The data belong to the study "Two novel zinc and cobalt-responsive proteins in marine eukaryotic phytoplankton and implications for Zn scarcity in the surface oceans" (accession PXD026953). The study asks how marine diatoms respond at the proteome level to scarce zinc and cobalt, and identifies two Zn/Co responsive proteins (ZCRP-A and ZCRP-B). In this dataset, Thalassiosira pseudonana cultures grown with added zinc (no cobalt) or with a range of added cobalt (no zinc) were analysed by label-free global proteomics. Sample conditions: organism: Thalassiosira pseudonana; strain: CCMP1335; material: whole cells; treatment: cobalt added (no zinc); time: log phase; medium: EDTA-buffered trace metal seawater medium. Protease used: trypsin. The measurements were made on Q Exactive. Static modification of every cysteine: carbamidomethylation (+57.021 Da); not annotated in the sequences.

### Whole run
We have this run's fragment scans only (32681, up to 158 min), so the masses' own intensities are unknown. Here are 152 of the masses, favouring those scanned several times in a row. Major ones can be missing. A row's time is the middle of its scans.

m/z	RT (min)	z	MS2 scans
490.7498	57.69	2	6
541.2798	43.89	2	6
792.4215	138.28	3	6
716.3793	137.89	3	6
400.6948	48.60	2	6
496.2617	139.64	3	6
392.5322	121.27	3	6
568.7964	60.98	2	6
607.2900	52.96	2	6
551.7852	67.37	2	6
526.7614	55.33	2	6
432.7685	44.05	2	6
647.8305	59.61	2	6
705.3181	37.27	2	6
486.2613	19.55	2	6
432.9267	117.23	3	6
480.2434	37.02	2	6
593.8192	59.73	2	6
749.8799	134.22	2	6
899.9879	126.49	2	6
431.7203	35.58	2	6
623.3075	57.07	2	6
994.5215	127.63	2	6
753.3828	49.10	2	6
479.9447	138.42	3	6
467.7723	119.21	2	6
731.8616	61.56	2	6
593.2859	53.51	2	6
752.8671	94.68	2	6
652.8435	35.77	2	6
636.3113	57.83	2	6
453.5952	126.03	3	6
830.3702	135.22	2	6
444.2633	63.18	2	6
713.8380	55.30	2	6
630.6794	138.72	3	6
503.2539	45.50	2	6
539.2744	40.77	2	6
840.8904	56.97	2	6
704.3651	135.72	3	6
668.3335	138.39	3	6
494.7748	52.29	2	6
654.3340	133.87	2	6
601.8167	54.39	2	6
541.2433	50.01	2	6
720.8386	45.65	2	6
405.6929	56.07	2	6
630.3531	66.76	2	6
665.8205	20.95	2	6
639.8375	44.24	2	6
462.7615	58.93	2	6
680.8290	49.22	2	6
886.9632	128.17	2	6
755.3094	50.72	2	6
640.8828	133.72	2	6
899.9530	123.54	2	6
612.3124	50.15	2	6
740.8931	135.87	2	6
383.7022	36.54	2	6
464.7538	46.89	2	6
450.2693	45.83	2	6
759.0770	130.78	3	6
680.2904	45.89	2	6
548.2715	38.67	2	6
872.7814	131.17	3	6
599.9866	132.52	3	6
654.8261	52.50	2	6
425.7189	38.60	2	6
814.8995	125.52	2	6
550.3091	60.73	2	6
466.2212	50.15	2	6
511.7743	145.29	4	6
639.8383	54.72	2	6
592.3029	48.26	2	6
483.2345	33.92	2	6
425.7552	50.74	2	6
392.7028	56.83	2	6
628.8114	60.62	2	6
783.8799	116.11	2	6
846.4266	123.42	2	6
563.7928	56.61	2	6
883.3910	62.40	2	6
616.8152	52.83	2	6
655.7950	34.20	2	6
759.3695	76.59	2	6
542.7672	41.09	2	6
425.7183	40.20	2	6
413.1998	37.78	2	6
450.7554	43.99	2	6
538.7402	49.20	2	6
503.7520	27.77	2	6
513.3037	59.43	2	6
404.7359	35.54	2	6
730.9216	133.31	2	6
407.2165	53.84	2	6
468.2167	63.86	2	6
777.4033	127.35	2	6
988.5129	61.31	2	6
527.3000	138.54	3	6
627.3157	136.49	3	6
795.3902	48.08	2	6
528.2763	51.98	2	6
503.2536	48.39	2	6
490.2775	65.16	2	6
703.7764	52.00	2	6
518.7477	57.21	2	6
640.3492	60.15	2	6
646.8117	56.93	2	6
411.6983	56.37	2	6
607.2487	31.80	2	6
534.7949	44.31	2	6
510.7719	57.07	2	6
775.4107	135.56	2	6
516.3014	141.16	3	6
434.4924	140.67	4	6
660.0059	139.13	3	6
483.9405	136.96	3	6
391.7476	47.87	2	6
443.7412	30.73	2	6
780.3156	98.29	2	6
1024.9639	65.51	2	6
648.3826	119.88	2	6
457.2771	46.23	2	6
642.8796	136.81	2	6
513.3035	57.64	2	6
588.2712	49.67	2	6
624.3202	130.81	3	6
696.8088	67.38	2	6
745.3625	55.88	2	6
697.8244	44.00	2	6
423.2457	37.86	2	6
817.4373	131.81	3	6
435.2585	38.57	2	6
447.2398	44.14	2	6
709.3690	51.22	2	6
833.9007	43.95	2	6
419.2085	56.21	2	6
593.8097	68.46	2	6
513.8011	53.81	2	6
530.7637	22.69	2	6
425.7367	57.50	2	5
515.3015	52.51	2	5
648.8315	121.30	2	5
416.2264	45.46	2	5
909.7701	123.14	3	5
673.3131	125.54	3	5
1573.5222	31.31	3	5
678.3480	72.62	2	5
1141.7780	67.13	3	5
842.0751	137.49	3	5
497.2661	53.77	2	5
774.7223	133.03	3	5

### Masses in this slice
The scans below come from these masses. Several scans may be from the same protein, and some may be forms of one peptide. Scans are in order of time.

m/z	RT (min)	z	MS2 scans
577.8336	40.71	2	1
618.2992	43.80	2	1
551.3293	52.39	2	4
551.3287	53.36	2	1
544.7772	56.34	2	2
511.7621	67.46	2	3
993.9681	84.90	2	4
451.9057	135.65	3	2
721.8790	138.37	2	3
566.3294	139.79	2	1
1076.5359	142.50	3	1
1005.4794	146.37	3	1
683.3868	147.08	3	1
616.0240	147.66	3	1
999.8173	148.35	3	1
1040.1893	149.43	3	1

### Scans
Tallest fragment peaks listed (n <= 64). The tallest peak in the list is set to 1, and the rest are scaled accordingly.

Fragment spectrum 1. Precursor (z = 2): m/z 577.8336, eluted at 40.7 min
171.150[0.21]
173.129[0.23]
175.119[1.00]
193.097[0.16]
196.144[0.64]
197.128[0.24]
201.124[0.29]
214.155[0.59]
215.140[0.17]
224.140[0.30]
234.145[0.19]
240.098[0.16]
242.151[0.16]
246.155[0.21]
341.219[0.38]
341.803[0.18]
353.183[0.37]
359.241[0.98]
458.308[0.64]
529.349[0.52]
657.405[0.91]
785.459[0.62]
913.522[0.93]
Peak annotations:
mz,ion
175.119,y1+
214.155,a2+
224.140,b2-H2O+
242.151,b2+
246.155,y2+
353.183,b3-NH3+
359.241,y3+
458.308,y4+
529.349,y5+
657.405,y6+
785.459,y7+
913.522,y8+
Potential peptides:
- QLQQQAVLAR, probability 0.99

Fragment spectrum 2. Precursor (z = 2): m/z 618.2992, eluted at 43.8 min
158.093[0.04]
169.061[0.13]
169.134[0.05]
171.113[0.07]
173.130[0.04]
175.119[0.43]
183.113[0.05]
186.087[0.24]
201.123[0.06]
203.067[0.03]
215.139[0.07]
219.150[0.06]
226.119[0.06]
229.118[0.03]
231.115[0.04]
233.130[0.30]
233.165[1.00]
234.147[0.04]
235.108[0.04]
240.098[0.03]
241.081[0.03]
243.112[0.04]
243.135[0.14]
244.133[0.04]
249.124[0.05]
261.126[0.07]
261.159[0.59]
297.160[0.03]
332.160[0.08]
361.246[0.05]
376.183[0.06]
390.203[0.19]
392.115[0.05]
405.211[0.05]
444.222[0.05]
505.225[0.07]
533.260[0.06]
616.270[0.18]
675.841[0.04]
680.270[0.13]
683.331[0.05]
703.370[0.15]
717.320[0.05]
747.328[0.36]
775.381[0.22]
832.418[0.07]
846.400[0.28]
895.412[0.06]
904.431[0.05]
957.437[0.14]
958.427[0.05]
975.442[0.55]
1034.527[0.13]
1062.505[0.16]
Peak annotations:
mz,ion
201.123,int EV-CO
215.139,int LE-CO
229.118,int EV
233.165,a2+
243.135,int LE
261.159,b2+
376.183,y3+
390.203,b3+
505.225,y4+
747.328,y6+
846.400,y7+
957.437,b8-H2O+
975.442,b8+
Potential peptides:
- FLEVNQEDNK, probability 0.99

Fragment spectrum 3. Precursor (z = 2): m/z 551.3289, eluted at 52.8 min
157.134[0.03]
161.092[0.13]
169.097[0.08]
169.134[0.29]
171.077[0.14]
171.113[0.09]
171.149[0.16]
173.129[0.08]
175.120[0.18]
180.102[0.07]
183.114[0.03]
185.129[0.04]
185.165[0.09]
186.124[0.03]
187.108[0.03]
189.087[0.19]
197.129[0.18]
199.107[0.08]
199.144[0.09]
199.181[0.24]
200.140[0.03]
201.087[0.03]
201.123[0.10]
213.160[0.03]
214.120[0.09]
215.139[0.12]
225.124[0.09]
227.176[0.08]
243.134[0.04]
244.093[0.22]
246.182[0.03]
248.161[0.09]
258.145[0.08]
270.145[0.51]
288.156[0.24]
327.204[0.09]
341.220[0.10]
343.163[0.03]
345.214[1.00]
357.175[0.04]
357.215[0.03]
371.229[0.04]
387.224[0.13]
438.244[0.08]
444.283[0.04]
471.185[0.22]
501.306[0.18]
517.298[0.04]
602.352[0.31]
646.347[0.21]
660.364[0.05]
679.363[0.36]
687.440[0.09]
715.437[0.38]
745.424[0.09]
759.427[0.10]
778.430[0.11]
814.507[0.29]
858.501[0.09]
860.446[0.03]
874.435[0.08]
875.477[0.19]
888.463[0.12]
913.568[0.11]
Peak annotations:
mz,ion
161.092,a2+
169.134,int VP-CO
171.077,b2-H2O+
171.113,int PT-CO
171.149,int VV-CO
173.129,int TV-CO
183.114,int TV-H2O
185.165,int VI-CO
189.087,b2+
197.129,int VP
199.107,int PT
199.144,int VV
201.123,int TV
213.160,int VI
215.139,int IT
248.161,y2+
258.145,int TGV
270.145,b3-H2O+
288.156,b3+
327.204,y3-H2O+
345.214,y3+
371.229,int VITG
387.224,b4+
444.283,y4+
501.306,y5+
602.352,y6+
715.437,y7+
814.507,y8+
913.568,y9+
Potential peptides:
- STVVITGVPTK, probability 0.99

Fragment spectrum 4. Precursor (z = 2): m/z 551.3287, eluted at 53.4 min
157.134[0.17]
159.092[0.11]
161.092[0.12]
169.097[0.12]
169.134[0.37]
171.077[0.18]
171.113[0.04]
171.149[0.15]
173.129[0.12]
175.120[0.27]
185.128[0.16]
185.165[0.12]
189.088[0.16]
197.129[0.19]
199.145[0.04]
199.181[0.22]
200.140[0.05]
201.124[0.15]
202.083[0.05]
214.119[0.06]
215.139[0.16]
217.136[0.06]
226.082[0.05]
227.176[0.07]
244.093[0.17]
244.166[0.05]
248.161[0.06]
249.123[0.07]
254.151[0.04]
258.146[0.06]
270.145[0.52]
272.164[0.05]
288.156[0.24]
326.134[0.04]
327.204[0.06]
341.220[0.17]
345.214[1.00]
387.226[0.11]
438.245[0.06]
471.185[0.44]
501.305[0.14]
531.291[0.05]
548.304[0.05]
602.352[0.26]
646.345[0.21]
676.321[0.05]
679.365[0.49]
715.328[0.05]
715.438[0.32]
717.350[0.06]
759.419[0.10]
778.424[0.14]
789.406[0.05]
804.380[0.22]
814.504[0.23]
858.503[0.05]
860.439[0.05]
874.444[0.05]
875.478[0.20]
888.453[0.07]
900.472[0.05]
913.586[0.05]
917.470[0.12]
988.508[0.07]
The same precursor as scan 3. Shared peaks include scan 3's b3+, b4+, y2+, y3+, y5+, y6+, y7+ and y8+.
Peak annotations:
mz,ion
161.092,a2+
171.077,b2-H2O+
189.088,b2+
248.161,y2+
254.151,int GVP
258.146,int TGV
270.145,b3-H2O+
272.164,int ITG
288.156,b3+
327.204,y3-H2O+
345.214,y3+
387.226,b4+
501.305,y5+
602.352,y6+
715.438,y7+
814.504,y8+
Potential peptides:
- STVVITGVPTK, probability 0.99

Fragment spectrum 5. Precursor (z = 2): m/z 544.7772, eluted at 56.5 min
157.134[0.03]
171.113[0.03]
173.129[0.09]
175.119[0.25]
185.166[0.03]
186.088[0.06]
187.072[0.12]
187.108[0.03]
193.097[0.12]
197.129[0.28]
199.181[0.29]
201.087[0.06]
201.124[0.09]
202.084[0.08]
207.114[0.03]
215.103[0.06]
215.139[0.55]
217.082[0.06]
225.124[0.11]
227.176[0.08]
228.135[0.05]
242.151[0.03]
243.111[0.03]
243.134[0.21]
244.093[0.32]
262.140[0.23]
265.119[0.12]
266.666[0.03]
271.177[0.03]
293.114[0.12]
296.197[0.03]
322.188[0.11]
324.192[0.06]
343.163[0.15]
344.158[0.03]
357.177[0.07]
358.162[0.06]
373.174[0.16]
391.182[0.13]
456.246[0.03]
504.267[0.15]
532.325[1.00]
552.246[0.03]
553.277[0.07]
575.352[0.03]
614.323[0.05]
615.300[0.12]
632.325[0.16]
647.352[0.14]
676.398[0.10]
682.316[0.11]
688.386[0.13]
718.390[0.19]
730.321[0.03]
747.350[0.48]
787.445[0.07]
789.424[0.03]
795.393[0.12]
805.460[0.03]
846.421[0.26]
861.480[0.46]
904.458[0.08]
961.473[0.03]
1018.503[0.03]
Peak annotations:
mz,ion
215.139,a2+
225.124,b2-H2O+
243.134,b2+
262.140,y2+
324.192,b3-H2O+
343.163,int VDQ
357.177,int DQL
358.162,int LED
373.174,y3-H2O+
391.182,y3+
456.246,int LVDQ
504.267,y4+
615.300,y5-NH3+
632.325,y5+
730.321,y6-NH3+
747.350,y6+
846.421,y7+
Potential peptides:
- ELVDQLEDK, probability 0.99

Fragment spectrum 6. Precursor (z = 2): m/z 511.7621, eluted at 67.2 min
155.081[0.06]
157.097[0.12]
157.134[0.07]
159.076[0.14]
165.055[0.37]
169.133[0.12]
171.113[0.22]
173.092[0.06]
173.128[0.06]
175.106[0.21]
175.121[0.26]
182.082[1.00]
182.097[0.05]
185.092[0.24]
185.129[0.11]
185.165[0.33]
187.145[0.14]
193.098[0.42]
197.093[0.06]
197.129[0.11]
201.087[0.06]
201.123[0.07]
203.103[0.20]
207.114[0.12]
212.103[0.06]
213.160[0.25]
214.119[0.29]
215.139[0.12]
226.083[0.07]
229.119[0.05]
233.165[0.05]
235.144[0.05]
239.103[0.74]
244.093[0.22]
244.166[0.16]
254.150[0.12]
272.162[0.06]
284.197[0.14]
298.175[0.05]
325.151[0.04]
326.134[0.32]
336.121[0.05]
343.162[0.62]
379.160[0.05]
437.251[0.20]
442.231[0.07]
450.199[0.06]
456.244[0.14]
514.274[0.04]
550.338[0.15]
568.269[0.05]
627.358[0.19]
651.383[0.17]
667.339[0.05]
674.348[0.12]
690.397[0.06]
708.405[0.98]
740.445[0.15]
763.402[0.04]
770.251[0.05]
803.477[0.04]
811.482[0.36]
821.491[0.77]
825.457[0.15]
Peak annotations:
mz,ion
182.082,y1+
197.093,b2-NH3+
214.119,b2+
239.103,y2+
284.197,int VLA
325.151,b3-H2O+
326.134,y3+
343.162,b3+
379.160,y4-H2O+
442.231,b4+
450.199,y5-H2O+
456.244,int NEVL
Potential peptides:
- VNEVLAASGY, probability 0.99
Apparently also in the isolation window: TTLGTIYVR/2 at m/z 512.30, with y1+ 175.121, b2+ 203.103, y3+ 437.251, y4+ 550.338, y5+ 651.383, y6+ 708.405, y7+ 821.491

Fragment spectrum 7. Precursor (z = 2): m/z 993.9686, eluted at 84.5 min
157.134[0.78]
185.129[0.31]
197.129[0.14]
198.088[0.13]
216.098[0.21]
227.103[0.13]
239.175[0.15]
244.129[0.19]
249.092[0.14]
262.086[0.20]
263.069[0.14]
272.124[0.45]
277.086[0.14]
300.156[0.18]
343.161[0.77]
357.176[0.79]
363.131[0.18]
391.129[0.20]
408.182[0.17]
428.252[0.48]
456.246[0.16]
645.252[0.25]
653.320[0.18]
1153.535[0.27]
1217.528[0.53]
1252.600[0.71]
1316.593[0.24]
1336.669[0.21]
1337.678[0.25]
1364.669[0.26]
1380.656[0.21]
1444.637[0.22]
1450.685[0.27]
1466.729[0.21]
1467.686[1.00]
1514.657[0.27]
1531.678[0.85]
Peak annotations:
mz,ion
157.134,a2+
185.129,b2+
198.088,int SQ-H2O
216.098,int SQ
244.129,int GVS
249.092,int M(+15.99)E-CO
262.086,int NM(+15.99)
272.124,int DGV
277.086,int M(+15.99)E
300.156,b3+
357.176,b4+
363.131,int TNM(+15.99)
391.129,int NM(+15.99)E
408.182,y3+
428.252,a5+
456.246,b5+
653.320,b7-H2O+
1153.535,y10-CH4SO+
1217.528,y10+
1252.600,y11-CH4SO+
1316.593,y11+
1336.669,a13+
1337.678,a13+ iso1
1364.669,b13+
1380.656,y12-CH4SO+
1444.637,y12+
1467.686,y13-CH4SO+
1514.657,y13-NH3+
1531.678,y13+
Potential peptides:
- AIDGVSQVETQTITNM(+15.99)EI plus a sodium ion in place of a proton (+21.982 Da), site not determined, probability 0.90

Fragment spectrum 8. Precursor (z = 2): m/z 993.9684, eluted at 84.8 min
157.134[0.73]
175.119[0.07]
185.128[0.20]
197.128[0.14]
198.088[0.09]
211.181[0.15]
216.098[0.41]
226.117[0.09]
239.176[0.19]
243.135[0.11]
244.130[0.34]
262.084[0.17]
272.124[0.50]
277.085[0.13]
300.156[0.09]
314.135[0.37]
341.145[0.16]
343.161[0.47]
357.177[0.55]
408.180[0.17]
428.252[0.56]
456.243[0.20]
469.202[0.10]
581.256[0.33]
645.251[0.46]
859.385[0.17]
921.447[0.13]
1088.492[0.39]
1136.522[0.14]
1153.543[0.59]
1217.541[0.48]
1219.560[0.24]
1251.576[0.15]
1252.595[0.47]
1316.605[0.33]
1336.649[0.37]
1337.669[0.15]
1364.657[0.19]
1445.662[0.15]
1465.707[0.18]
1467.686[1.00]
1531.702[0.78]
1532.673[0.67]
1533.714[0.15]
The same precursor as scan 7 and at about the same time. Shared peaks include scan 7's b3+, b4+, b5+, b13+, y3+, y10+, y11+ and y13+.
Peak annotations:
mz,ion
157.134,a2+
185.128,b2+
226.117,int GVS-H2O
243.135,y2-H2O+
244.130,int GVS
272.124,int DGV
300.156,b3+
357.177,b4+
408.180,y3+
428.252,a5+
456.243,b5+
921.447,b9+
1217.541,y10+
1251.576,b12+
1252.595,y11-CH4SO+
1316.605,y11+
1364.657,b13+
1465.707,b14+
1467.686,y13-CH4SO+
1531.702,y13+
Potential peptides:
- AIDGVSQVETQTITNM(+15.99)EI and a sodium ion in place of a proton (+21.982 Da), position not fixed by the fragments, probability 0.90

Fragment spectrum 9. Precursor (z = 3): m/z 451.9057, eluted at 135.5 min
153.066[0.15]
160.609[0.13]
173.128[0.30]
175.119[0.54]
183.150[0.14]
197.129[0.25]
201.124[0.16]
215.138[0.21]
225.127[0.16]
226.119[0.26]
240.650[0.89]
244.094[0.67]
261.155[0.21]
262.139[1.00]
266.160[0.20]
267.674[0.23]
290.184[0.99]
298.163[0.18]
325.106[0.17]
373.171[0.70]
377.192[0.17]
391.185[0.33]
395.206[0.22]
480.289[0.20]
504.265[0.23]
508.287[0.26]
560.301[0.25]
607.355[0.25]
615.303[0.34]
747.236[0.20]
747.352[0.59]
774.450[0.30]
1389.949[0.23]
Against scan 5, the neutral mass is about 265.16 Da heavier. Shared peaks include scan 5's y2+, y3+, y4+ and y6+. Moved by the same mass: scan 5's b2+ to 508.287 (b4+ here).
Peak annotations:
mz,ion
262.139,y2+
266.160,b2+
373.171,y3-H2O+
377.192,b3-H2O+
391.185,y3+
395.206,b3+
480.289,a4+
504.265,y4+
508.287,b4+
607.355,b5+
615.303,y5-NH3+
747.352,y6+
Potential peptides:
- HKELVDQLEDK, probability 0.99

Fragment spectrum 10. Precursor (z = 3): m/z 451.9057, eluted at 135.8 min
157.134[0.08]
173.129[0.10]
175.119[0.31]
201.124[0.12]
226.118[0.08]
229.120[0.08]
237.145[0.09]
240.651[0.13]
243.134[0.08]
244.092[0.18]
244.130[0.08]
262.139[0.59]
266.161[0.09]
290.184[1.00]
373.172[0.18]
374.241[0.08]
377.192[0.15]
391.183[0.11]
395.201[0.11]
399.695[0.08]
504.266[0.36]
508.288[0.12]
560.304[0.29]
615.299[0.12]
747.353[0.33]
The same precursor as scan 9 and at about the same time. The peaks in common include scan 9's b2+, b3+, b4+, y2+, y3+, y4+ and y6+.
Peak annotations:
mz,ion
243.134,int EL
244.092,int DQ
244.130,y2-H2O+
262.139,y2+
266.161,b2+
373.172,y3-H2O+
377.192,b3-H2O+
391.183,y3+
395.201,b3+
504.266,y4+
508.288,b4+
615.299,y5-NH3+
747.353,y6+
Potential peptides:
- HKELVDQLEDK, probability 0.99

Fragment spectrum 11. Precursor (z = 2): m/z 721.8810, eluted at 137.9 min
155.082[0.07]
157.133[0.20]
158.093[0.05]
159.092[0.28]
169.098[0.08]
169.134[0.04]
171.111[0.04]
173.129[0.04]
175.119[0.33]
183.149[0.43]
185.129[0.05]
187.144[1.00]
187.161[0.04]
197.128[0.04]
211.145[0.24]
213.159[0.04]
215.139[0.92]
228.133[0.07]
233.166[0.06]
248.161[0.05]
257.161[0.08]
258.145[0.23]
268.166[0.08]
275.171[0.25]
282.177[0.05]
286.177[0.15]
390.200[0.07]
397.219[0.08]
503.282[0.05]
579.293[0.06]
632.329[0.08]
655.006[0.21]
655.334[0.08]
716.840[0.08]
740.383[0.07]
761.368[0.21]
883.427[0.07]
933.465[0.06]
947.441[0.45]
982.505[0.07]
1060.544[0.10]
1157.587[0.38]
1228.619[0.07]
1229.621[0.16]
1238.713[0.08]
Peak annotations:
mz,ion
157.133,int LA-CO
159.092,W immonium
169.098,int AP
183.149,int PI-CO
185.129,int LA
187.144,a2+
197.128,b2-H2O+
211.145,int PI
215.139,b2+
257.161,y2-H2O+
258.145,y2-NH3+
268.166,b3-H2O+
275.171,y2+
286.177,b3+
390.200,y3+
503.282,y4+
579.293,y9++
632.329,y5+
761.368,y6+
947.441,y7+
1060.544,y8+
1157.587,y9+
1228.619,y10+
Potential peptides:
- TLAPIWEELDQK, probability 0.99

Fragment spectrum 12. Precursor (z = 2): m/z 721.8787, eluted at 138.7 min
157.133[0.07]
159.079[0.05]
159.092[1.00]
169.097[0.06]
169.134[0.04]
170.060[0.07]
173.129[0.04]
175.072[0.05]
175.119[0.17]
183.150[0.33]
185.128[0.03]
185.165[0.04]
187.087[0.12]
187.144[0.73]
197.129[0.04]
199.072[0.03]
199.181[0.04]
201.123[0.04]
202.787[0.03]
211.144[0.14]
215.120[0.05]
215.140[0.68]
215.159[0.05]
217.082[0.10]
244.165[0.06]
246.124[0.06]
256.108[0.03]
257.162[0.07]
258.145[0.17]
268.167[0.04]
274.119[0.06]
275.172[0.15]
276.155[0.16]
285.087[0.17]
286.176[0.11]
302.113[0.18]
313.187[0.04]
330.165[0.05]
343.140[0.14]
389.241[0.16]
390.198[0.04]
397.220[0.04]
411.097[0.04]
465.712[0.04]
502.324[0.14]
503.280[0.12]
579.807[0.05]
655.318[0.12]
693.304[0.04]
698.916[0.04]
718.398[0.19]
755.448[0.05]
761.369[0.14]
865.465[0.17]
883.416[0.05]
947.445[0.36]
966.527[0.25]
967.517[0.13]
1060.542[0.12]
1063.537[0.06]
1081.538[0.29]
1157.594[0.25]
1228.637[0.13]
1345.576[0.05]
The same precursor as scan 11. Recurring here: that scan's y2+, y3+, y4+, y6+, y7+, y8+, y9+ and y10+.
Peak annotations:
mz,ion
157.133,int LA-CO
159.092,W immonium
169.097,int AP
183.150,int PI-CO
185.128,int LA
187.144,a2+
197.129,b2-H2O+
211.144,int PI
215.140,b2+
257.162,y2-H2O+
258.145,y2-NH3+
268.167,b3-H2O+
275.172,y2+
286.176,b3+
390.198,y3+
465.712,y7-NH3++
503.280,y4+
761.369,y6+
947.445,y7+
1060.542,y8+
1157.594,y9+
1228.637,y10+
Potential peptides:
- TLAPIWEELDQK, probability 0.99
Apparently also in the isolation window: SSWDTFSEILEK/2 at m/z 721.35, with b2+ 175.072, y2+ 276.155, y3+ 389.241, y4+ 502.324, y6+ 718.398, y7+ 865.465, y9+ 1081.538

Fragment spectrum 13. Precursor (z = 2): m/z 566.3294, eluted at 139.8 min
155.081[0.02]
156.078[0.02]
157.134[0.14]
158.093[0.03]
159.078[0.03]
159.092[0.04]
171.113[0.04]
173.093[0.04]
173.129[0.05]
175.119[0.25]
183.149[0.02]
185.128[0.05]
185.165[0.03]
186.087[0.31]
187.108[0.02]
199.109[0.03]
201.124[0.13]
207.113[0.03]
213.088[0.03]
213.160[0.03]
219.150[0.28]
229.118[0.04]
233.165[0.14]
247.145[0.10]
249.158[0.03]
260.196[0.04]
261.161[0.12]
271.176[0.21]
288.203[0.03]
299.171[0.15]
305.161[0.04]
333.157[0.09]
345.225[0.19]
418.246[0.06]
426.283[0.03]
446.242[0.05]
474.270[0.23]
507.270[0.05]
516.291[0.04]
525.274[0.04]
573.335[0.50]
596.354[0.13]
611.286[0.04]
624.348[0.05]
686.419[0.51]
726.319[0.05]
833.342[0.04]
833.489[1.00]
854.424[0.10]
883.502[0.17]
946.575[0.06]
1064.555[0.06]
Peak annotations:
mz,ion
157.134,int AI-CO
158.093,a3+
171.113,int GL
175.119,y1+
185.128,int AI
185.165,int LV-CO
186.087,b3+
201.124,int VE-CO
213.160,int LV
229.118,int VE
233.165,int IF-CO
261.161,int IF
271.176,y2-NH3+
288.203,y2+
299.171,b4+
345.225,y3+
418.246,a5+
446.242,b5+
474.270,y4+
573.335,y5+
686.419,y6+
833.489,y7+
946.575,y8+
Potential peptides:
- GGAIFLVEGLR, probability 0.99

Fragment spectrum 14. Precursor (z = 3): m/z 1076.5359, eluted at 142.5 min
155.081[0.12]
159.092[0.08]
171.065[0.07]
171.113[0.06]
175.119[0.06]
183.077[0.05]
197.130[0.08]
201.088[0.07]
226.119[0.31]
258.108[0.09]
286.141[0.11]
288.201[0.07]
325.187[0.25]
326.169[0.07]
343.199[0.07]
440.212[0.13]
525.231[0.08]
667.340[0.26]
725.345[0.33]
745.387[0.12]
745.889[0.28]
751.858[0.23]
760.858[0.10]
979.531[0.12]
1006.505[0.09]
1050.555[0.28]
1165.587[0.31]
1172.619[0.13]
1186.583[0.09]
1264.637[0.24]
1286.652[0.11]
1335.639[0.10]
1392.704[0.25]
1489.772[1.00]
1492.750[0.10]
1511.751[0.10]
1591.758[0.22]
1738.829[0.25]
Peak annotations:
mz,ion
175.119,y1+
197.130,b2+
325.187,int IPN
326.169,b3+
745.387,y12++
1165.587,y9+
1392.704,y11+
1489.772,y12+
1738.829,b15+
Potential peptides:
- VPEEM(+15.99)FAISTQTQFIPNLLEDRFDKSR, probability 0.60

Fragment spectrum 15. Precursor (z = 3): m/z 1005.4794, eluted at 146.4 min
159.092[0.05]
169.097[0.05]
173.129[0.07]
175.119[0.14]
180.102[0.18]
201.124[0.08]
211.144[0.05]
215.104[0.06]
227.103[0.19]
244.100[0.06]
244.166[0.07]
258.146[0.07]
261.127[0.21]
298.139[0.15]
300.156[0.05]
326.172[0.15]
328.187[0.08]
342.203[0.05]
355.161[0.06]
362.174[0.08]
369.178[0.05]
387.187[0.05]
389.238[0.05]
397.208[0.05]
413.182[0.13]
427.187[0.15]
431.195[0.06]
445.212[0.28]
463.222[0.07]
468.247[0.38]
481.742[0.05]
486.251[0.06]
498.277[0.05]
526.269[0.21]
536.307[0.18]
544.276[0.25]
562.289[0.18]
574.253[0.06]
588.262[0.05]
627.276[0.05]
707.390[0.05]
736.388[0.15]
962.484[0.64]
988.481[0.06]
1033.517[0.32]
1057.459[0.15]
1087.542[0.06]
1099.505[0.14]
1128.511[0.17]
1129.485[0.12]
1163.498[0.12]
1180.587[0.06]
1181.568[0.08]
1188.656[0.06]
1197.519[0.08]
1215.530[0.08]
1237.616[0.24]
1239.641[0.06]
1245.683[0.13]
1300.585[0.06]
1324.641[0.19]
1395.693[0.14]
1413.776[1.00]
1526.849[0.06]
Peak annotations:
mz,ion
159.092,W immonium
258.146,y2-H2O+
261.127,b2+
298.139,int APE
326.172,int PLD
362.174,b3+
369.178,int APEA
389.238,y3+
413.182,int PWE
445.212,b4-H2O+
463.222,b4+
481.742,y8++
536.307,y4+
544.276,b5-H2O+
562.289,b5+
574.253,int PEAEF
588.262,int PLDDF
736.388,y6+
962.484,y8+
1033.517,y9+
1180.587,y10+
1237.616,y11+
1324.641,y12+
Potential peptides:
- LM(+15.99)TTVPLDDFGPWEASGFAPEAEFLEK with an M+1 precursor, probability 0.99

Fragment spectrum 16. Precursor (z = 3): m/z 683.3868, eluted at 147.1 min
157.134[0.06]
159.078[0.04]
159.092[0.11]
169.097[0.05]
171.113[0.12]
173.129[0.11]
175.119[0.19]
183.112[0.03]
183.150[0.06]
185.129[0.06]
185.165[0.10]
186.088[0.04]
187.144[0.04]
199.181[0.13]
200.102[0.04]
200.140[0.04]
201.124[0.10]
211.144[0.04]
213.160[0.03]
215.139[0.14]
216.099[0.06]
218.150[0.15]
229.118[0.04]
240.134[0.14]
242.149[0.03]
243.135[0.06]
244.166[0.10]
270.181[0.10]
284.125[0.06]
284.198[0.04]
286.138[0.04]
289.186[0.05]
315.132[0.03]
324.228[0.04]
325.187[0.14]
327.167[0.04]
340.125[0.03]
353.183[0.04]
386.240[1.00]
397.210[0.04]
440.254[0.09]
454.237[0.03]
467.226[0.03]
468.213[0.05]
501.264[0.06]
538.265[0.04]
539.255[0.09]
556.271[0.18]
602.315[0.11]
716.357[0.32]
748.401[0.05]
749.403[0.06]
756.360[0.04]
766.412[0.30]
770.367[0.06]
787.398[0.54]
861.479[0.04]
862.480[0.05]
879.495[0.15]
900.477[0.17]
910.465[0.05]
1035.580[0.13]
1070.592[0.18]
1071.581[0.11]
Peak annotations:
mz,ion
157.134,int LA-CO
169.097,int AP
171.113,int GI
183.150,int PL-CO
185.129,int LA
185.165,int LV-CO
186.088,int AN
200.102,b2+
200.140,y2-H2O+
201.124,y2-NH3+
211.144,int PL
213.160,int LV
216.099,int NT
218.150,y2+
229.118,int ID
240.134,int PAA
242.149,int AGI
270.181,int LVG
284.125,int DAP
284.198,int GLL
286.138,int GID
289.186,y3+
324.228,int PLL
353.183,b4-NH3+
386.240,y4+
397.210,int IDAP
467.226,b5-H2O+
468.213,b5-NH3+
501.264,y5+
538.265,b6-H2O+
539.255,b6-NH3+
556.271,b6+
602.315,y6+
716.357,y7+
748.401,b8-H2O+
766.412,b8+
770.367,y8-NH3+
787.398,y8+
861.479,b9-H2O+
862.480,b9-NH3+
879.495,b9+
900.477,y9+
1035.580,b11+
1070.592,y11+
Potential peptides:
- QAGIDAPLLVGLLANTDPAAK, probability 0.99

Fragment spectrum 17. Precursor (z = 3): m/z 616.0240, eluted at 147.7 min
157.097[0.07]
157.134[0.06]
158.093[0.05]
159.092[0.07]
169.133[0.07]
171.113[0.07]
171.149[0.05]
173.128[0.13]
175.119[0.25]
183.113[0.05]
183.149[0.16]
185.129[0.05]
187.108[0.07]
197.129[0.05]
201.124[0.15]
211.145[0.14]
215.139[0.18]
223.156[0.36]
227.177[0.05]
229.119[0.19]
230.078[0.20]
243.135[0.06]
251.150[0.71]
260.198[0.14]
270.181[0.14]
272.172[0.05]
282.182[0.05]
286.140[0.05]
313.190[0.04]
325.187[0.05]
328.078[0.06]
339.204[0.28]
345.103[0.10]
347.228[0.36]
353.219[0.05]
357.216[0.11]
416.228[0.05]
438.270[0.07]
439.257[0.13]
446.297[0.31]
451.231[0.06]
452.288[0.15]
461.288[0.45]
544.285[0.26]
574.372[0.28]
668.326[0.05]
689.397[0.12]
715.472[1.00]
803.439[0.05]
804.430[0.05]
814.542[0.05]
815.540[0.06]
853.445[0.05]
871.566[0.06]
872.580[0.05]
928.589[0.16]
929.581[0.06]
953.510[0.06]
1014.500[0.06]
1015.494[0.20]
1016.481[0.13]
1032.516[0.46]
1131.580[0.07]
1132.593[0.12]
Peak annotations:
mz,ion
157.097,int GV
171.113,int GI
173.128,int SI-CO
183.113,int SI-H2O
183.149,int LP-CO
187.108,int VS
201.124,int SI
211.145,int LP
215.139,y4-NH3++
223.156,a2+
227.177,int LL
229.119,int LD
230.078,int DN
251.150,b2+
260.198,y2+
270.181,int VGI
345.103,int DND
347.228,y3+
357.216,int GIVS
439.257,int PLLD
446.297,y4+
451.231,b8-NH3++
461.288,b4+
574.372,b5+
668.326,int PLLDND
689.397,b6+
715.472,y7+
803.439,b7+
814.542,y8+
871.566,y9+
928.589,y10+
1014.500,b10-H2O+
1015.494,b10-NH3+
1032.516,b10+
1131.580,b11+
Potential peptides:
- HLPLLDNDGGVVGIVSIK, probability 0.90

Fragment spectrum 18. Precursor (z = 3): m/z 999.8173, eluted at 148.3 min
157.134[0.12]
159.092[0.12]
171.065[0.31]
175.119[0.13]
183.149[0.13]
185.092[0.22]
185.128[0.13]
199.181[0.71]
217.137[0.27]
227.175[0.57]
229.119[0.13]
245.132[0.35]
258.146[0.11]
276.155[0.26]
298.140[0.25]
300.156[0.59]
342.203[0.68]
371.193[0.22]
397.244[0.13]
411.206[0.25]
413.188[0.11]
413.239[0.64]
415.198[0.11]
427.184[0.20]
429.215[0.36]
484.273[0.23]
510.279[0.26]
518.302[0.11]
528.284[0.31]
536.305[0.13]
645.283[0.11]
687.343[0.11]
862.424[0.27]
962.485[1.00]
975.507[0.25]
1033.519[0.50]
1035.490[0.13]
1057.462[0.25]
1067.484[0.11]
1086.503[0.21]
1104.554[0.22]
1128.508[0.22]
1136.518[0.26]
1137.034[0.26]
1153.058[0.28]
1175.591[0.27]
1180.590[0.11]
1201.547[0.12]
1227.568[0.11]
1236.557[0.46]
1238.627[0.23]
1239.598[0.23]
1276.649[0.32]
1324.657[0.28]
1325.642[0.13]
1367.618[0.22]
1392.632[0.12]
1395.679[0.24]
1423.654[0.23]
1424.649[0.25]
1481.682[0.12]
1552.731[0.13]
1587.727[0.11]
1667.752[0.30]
Peak annotations:
mz,ion
159.092,W immonium
217.137,a2+
245.132,b2+
258.146,y2-H2O+
276.155,y2+
298.140,int APE
427.184,int PEAE
429.215,b4-H2O+
518.302,y4-H2O+
528.284,b5-H2O+
536.305,y4+
645.283,int PLDDFG
962.485,y8+
1033.519,y9+
1180.590,y10+
1395.679,y13+
Potential peptides:
- LMTTVPLDDFGPWEASGFAPEAEFLEK, probability 0.90

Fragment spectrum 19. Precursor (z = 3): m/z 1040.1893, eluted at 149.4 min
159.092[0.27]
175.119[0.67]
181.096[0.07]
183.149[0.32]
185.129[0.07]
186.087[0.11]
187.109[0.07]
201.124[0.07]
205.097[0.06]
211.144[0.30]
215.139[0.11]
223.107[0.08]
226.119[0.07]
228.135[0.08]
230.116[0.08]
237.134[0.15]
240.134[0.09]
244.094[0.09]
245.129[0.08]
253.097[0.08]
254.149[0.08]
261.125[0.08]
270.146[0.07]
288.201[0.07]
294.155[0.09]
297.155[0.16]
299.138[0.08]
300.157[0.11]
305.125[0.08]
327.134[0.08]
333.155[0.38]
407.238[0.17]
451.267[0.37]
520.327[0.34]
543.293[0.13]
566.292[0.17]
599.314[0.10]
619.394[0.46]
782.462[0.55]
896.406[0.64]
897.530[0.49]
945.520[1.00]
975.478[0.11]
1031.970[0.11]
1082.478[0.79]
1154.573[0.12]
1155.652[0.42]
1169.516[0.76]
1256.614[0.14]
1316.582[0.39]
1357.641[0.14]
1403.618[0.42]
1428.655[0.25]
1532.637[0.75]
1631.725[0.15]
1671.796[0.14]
Peak annotations:
mz,ion
175.119,y1+
183.149,int PI-CO
186.087,int GQ
205.097,int FG
211.144,int PI
228.135,int QV
237.134,b2+
244.094,int QD
261.125,int YP
288.201,y2+
294.155,b3+
299.138,int YY-CO
327.134,int YY
333.155,int FGQ
407.238,b4+
451.267,y3+
520.327,b5+
543.293,int PIFGQ
566.292,y4+
619.394,b6+
782.462,b7+
896.406,y7+
945.520,b8+
1082.478,y9+
1155.652,b10+
1169.516,y10+
1316.582,y11+
1403.618,y12+
1532.637,y13+
1631.725,y14+
Potential peptides:
- VHGIIVYYPIFGQVESFSGESQDDYLR, probability 0.90

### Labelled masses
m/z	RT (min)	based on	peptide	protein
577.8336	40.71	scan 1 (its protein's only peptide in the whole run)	QLQQQAVLAR	DDE (rests on one peptide)
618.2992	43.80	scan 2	FLEVNQEDNK	RS1
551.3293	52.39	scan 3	STVVITGVPTK	Methylenetetrahydrofolate dehydrogenase (B8BYF8)
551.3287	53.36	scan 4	STVVITGVPTK	Methylenetetrahydrofolate dehydrogenase (B8BYF8)
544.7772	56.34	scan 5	ELVDQLEDK	RL13A
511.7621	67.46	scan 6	VNEVLAASGY	RL13A
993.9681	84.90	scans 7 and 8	AIDGVSQVETQTITNM(+15.99)EI plus a sodium ion in place of a proton (+21.982 Da), site not determined	Uncharacterized protein (B8BQT6)
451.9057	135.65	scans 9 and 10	HKELVDQLEDK	RL13A
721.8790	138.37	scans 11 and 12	TLAPIWEELDQK	Thioredoxin domain-containing protein (B8C7E0)
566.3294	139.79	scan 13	GGAIFLVEGLR	RS1
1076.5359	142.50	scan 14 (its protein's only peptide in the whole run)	VPEEM(+15.99)FAISTQTQFIPNLLEDRFDKSR (uncertain)	Uncharacterized protein (A0AAD3CKC2), if the peptide is right (rests on one peptide)
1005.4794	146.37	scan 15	LM(+15.99)TTVPLDDFGPWEASGFAPEAEFLEK with an M+1 precursor	Uncharacterized protein (B8BQT6)
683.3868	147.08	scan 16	QAGIDAPLLVGLLANTDPAAK	Methylenetetrahydrofolate dehydrogenase (B8BYF8)
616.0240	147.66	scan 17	HLPLLDNDGGVVGIVSIK	CBS domain-containing protein (B8C203)
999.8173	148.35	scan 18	LMTTVPLDDFGPWEASGFAPEAEFLEK	Uncharacterized protein (B8BQT6)
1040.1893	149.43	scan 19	VHGIIVYYPIFGQVESFSGESQDDYLR	Methylenetetrahydrofolate dehydrogenase (B8BYF8)

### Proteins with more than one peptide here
- Scans 2 and 13: 2 peptides of RS1, ribosomal protein 1 (RS1, B8C8K9, Thalassiosira pseudonana). These scans cover residues 124-134 and 160-169 of its 287 residues.
- Scans 3, 4, 16 and 19: 3 peptides of Methylenetetrahydrofolate dehydrogenase (THAPSDRAFT_27550, B8BYF8, Thalassiosira pseudonana). These scans cover residues 40-60, 101-127 and 252-262 of its 370 residues.
- Scans 5, 6, 9 and 10: 3 peptides of RL13A, ribosomal protein 13A 60S large ribosomal subunit (RL13A, B8C0R3, Thalassiosira pseudonana). These scans cover residues 149-159 and 192-201 of its 201 residues.
- Scans 7, 8, 15 and 18: 2 peptides of Uncharacterized protein (THAPSDRAFT_20812, B8BQT6, Thalassiosira pseudonana). These scans cover residues 102-128 and 131-148 of its 148 residues.